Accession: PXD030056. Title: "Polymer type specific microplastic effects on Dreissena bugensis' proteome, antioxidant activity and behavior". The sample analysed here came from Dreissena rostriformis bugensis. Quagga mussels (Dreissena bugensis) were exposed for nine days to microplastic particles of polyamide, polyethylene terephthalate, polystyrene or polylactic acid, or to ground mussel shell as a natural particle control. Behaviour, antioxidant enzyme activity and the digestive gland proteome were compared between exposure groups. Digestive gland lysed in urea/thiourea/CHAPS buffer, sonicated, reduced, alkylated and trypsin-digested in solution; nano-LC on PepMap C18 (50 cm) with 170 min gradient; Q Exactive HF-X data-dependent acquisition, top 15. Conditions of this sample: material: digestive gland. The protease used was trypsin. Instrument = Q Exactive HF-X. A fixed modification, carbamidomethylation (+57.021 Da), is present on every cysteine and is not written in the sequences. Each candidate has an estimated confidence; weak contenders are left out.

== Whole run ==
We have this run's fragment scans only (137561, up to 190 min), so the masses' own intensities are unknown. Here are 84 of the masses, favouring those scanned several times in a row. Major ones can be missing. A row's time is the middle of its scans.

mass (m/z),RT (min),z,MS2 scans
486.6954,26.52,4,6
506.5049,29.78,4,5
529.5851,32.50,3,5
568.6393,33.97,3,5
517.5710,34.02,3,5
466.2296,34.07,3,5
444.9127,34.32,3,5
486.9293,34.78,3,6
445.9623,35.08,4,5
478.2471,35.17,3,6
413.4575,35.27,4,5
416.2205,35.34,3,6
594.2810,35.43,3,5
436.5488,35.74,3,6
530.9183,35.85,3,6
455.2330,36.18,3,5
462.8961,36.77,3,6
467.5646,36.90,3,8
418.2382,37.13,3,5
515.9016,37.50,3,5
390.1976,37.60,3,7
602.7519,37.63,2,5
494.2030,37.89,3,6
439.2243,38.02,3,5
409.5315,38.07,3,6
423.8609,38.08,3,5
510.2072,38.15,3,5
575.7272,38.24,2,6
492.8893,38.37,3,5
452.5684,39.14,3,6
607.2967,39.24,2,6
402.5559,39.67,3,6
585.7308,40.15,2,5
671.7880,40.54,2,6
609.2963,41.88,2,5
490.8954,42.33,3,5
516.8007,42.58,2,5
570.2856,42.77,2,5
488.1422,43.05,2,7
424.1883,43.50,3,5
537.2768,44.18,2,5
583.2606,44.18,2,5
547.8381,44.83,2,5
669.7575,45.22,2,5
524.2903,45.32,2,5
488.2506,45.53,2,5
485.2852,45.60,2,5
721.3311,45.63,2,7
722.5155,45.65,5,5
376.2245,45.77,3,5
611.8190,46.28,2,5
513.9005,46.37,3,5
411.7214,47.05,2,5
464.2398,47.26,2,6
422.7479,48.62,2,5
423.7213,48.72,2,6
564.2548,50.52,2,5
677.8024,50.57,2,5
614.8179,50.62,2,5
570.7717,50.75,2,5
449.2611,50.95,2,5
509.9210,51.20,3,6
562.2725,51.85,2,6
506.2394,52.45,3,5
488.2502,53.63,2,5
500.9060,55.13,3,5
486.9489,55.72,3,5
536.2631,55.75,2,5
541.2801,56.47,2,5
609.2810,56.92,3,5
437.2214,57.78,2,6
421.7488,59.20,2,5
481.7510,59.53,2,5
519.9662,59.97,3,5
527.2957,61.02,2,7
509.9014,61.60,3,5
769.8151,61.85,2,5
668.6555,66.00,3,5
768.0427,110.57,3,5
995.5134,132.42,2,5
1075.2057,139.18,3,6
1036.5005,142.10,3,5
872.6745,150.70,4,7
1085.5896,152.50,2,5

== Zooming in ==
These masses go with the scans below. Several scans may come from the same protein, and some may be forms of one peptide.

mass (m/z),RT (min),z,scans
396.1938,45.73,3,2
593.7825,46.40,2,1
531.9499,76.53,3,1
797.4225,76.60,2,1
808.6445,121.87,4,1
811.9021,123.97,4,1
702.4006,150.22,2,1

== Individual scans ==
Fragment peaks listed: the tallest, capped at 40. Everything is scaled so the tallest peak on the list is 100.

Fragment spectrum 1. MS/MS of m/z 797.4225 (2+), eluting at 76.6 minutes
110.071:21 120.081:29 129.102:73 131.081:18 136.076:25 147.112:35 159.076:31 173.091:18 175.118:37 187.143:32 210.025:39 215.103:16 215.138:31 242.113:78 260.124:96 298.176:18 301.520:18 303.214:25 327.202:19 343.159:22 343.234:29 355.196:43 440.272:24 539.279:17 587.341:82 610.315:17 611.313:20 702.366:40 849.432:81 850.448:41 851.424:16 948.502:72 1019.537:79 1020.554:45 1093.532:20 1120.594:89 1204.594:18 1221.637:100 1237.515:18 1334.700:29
Marked peaks: 1221.637 y10; 260.124 b3; 1120.594 y9; 587.341 y4; 849.432 y6; 1019.537 y8; 242.113 b3-H2O; 129.102 y1-H2O; 948.502 y7; 355.196 b4-H2O; 702.366 y5; 147.112 y1; 187.143 int(TL-CO); 159.076 b2; 215.138 int(TL); 1334.700 y11; 120.081 Imm-F; 303.214 y2; 440.272 y3; 110.071 Imm-H; 611.313 y10++; 1204.594 y10-NH3; 131.081 a2; 173.091 int(AT)
Proposed peptide: SATLTTAVFDFHRK - 0.99
From: Peptidase C45 hydrolase domain-containing protein (DPMN_192296, A0A9D3Y390, Dreissena polymorpha)

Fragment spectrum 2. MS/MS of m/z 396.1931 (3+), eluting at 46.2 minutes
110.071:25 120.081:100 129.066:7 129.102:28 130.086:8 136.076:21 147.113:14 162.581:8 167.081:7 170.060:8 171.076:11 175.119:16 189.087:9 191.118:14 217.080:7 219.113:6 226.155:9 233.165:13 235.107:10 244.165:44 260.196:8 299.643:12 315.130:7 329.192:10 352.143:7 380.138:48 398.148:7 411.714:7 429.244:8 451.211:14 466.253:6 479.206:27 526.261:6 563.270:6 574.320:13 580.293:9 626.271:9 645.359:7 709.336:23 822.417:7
Marked peaks: 120.081 Imm-F; 380.138 b3-H2O; 244.165 y2; 129.102 y1-H2O; 479.206 b4-H2O; 110.071 Imm-H; 147.113 y1; 626.271 b5-H2O; 226.155 y2-H2O; 429.244 y4; 130.086 y1-NH3; 398.148 b3; 526.261 y5-NH3
Proposed peptide: EMHVFNANPK - 0.90
From: Peptidase C45 hydrolase domain-containing protein (DPMN_192296, A0A9D3Y390, Dreissena polymorpha)

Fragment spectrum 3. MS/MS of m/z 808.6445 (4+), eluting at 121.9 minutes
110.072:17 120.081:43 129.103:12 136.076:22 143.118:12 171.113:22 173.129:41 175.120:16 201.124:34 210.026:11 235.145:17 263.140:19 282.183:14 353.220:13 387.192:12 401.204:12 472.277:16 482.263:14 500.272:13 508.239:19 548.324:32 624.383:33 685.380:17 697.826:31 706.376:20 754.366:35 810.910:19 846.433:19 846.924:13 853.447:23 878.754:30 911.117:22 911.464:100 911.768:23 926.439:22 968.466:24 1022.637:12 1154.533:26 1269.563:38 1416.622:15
Marked peaks: 911.464 y7; 173.129 int(SL-CO); 754.366 y13++; 201.124 int(SL); 548.324 y4; 697.826 y12++; 878.754 y24+++; 926.439 y16++; 911.117 y25+++; 171.113 b2; 136.076 Imm-Y; 508.239 int(PPPTD); 846.433 y15++; 810.910 y14++; 685.380 y5; 110.072 Imm-H; 175.120 y1; 472.277 a5; 482.263 b5-H2O; 500.272 b5; 143.118 a2; 401.204 int(AESL); 387.192 b4
Proposed peptide: VAESLPPPTDMAGICAILGDSSHPEHPIYR as its M+1 isotope - 0.90
From: Peptidase C45 hydrolase domain-containing protein (DPMN_192296, A0A9D3Y390, Dreissena polymorpha)

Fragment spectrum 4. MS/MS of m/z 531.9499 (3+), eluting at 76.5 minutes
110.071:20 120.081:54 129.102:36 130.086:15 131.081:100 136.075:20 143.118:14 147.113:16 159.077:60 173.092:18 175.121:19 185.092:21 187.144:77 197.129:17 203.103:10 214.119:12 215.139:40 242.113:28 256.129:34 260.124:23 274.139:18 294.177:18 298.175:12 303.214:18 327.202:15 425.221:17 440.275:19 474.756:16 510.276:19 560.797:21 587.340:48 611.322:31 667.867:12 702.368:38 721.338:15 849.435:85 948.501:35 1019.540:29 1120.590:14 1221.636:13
The same neutral mass as scan 1, at another charge and at about the same time. The peaks in common include scan 1's y4, y5, y6, y7, y8, y9, y10 and y10++.
Marked peaks: 131.081 a2; 849.435 y6; 187.144 int(TL-CO); 159.077 b2; 120.081 Imm-F; 587.340 y4; 215.139 int(TL); 702.368 y5; 129.102 y1-H2O; 948.501 y7; 256.129 int(TTA-H2O); 611.322 y10++; 1019.540 y8; 242.113 b3-H2O; 260.124 b3; 560.797 y9++; 185.092 int(TT-H2O); 110.071 Imm-H; 440.275 y3; 510.276 y8++; 303.214 y2; 274.139 int(TTA); 294.177 y4++; 173.092 int(AT); 425.221 y6++; 197.129 int(TL-H2O); 147.113 y1; 474.756 y7++; 130.086 y1-NH3; 1120.590 y9; 1221.636 y10; 667.867 y11++; 203.103 int(TT)
Proposed peptide: SATLTTAVFDFHRK - 0.99
From: Peptidase C45 hydrolase domain-containing protein (DPMN_192296, A0A9D3Y390, Dreissena polymorpha)

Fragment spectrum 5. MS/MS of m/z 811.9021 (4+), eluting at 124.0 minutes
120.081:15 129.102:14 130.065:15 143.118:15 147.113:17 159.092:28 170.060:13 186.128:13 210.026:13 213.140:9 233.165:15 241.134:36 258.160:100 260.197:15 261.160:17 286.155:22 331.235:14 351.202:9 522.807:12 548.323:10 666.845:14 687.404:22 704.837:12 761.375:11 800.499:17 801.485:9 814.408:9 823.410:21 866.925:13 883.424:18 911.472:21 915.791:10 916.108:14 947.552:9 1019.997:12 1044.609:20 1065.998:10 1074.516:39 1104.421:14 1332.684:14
Marked peaks: none made
Proposed peptide: unassigned

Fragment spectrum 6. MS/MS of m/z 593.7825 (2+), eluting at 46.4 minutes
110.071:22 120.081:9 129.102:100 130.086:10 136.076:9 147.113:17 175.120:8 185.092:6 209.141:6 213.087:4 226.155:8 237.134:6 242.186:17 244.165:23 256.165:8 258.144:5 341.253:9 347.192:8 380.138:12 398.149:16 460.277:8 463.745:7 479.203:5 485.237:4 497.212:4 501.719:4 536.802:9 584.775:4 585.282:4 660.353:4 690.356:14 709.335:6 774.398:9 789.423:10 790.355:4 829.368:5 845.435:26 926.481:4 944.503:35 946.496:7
The same neutral mass as scan 2, in a different charge state and at about the same time. The peaks in common include scan 2's b3, y1 and y2.
Marked peaks: 129.102 y1-H2O; 244.165 y2; 110.071 Imm-H; 147.113 y1; 398.149 b3; 690.356 y6; 380.138 b3-H2O; 130.086 y1-NH3; 789.423 y7; 120.081 Imm-F; 226.155 y2-H2O; 463.745 y8++; 479.203 b4-H2O; 829.368 b7; 497.212 b4; 926.481 y8
Proposed peptide: EMHVFNANPK - 0.90
From: Peptidase C45 hydrolase domain-containing protein (DPMN_192296, A0A9D3Y390, Dreissena polymorpha)

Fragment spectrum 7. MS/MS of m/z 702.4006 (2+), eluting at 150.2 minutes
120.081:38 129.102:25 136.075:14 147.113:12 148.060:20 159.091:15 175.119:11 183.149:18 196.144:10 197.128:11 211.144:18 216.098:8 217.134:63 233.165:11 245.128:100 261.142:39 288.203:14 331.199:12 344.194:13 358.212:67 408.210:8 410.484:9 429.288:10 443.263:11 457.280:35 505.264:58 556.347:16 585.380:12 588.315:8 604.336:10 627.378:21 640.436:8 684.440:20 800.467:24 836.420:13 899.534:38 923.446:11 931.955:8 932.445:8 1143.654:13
Marked peaks: 358.212 int(PLF); 505.264 y4; 261.142 y2; 899.534 b8; 120.081 Imm-F; 457.280 int(PLFV); 800.467 b7; 148.060 y1; 556.347 int(PLFVV); 344.194 b3; 1143.654 b10; 443.263 int(FVVP); 604.336 y5; 408.210 y3; 216.098 b2
Proposed peptide: TNKPLFVVPFLE - 0.98
From: Peptidase C45 hydrolase domain-containing protein (DPMN_192296, A0A9D3Y390, Dreissena polymorpha)

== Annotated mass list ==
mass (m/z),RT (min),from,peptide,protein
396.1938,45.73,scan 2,EMHVFNANPK,Peptidase C45 hydrolase domain-containing protein (A0A9D3Y390)
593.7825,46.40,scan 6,EMHVFNANPK,Peptidase C45 hydrolase domain-containing protein (A0A9D3Y390)
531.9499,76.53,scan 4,SATLTTAVFDFHRK,Peptidase C45 hydrolase domain-containing protein (A0A9D3Y390)
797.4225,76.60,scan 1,SATLTTAVFDFHRK,Peptidase C45 hydrolase domain-containing protein (A0A9D3Y390)
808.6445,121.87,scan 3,VAESLPPPTDMAGICAILGDSSHPEHPIYR as its M+1 isotope,Peptidase C45 hydrolase domain-containing protein (A0A9D3Y390)
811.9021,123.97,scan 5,unknown,-
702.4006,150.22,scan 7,TNKPLFVVPFLE,Peptidase C45 hydrolase domain-containing protein (A0A9D3Y390)

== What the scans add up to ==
- Scans 1, 2, 3, 4, 6 and 7: 4 peptides of Peptidase C45 hydrolase domain-containing protein (DPMN_192296, A0A9D3Y390, Dreissena polymorpha). These scans cover residues 35-64 and 71-106 of its 106 residues.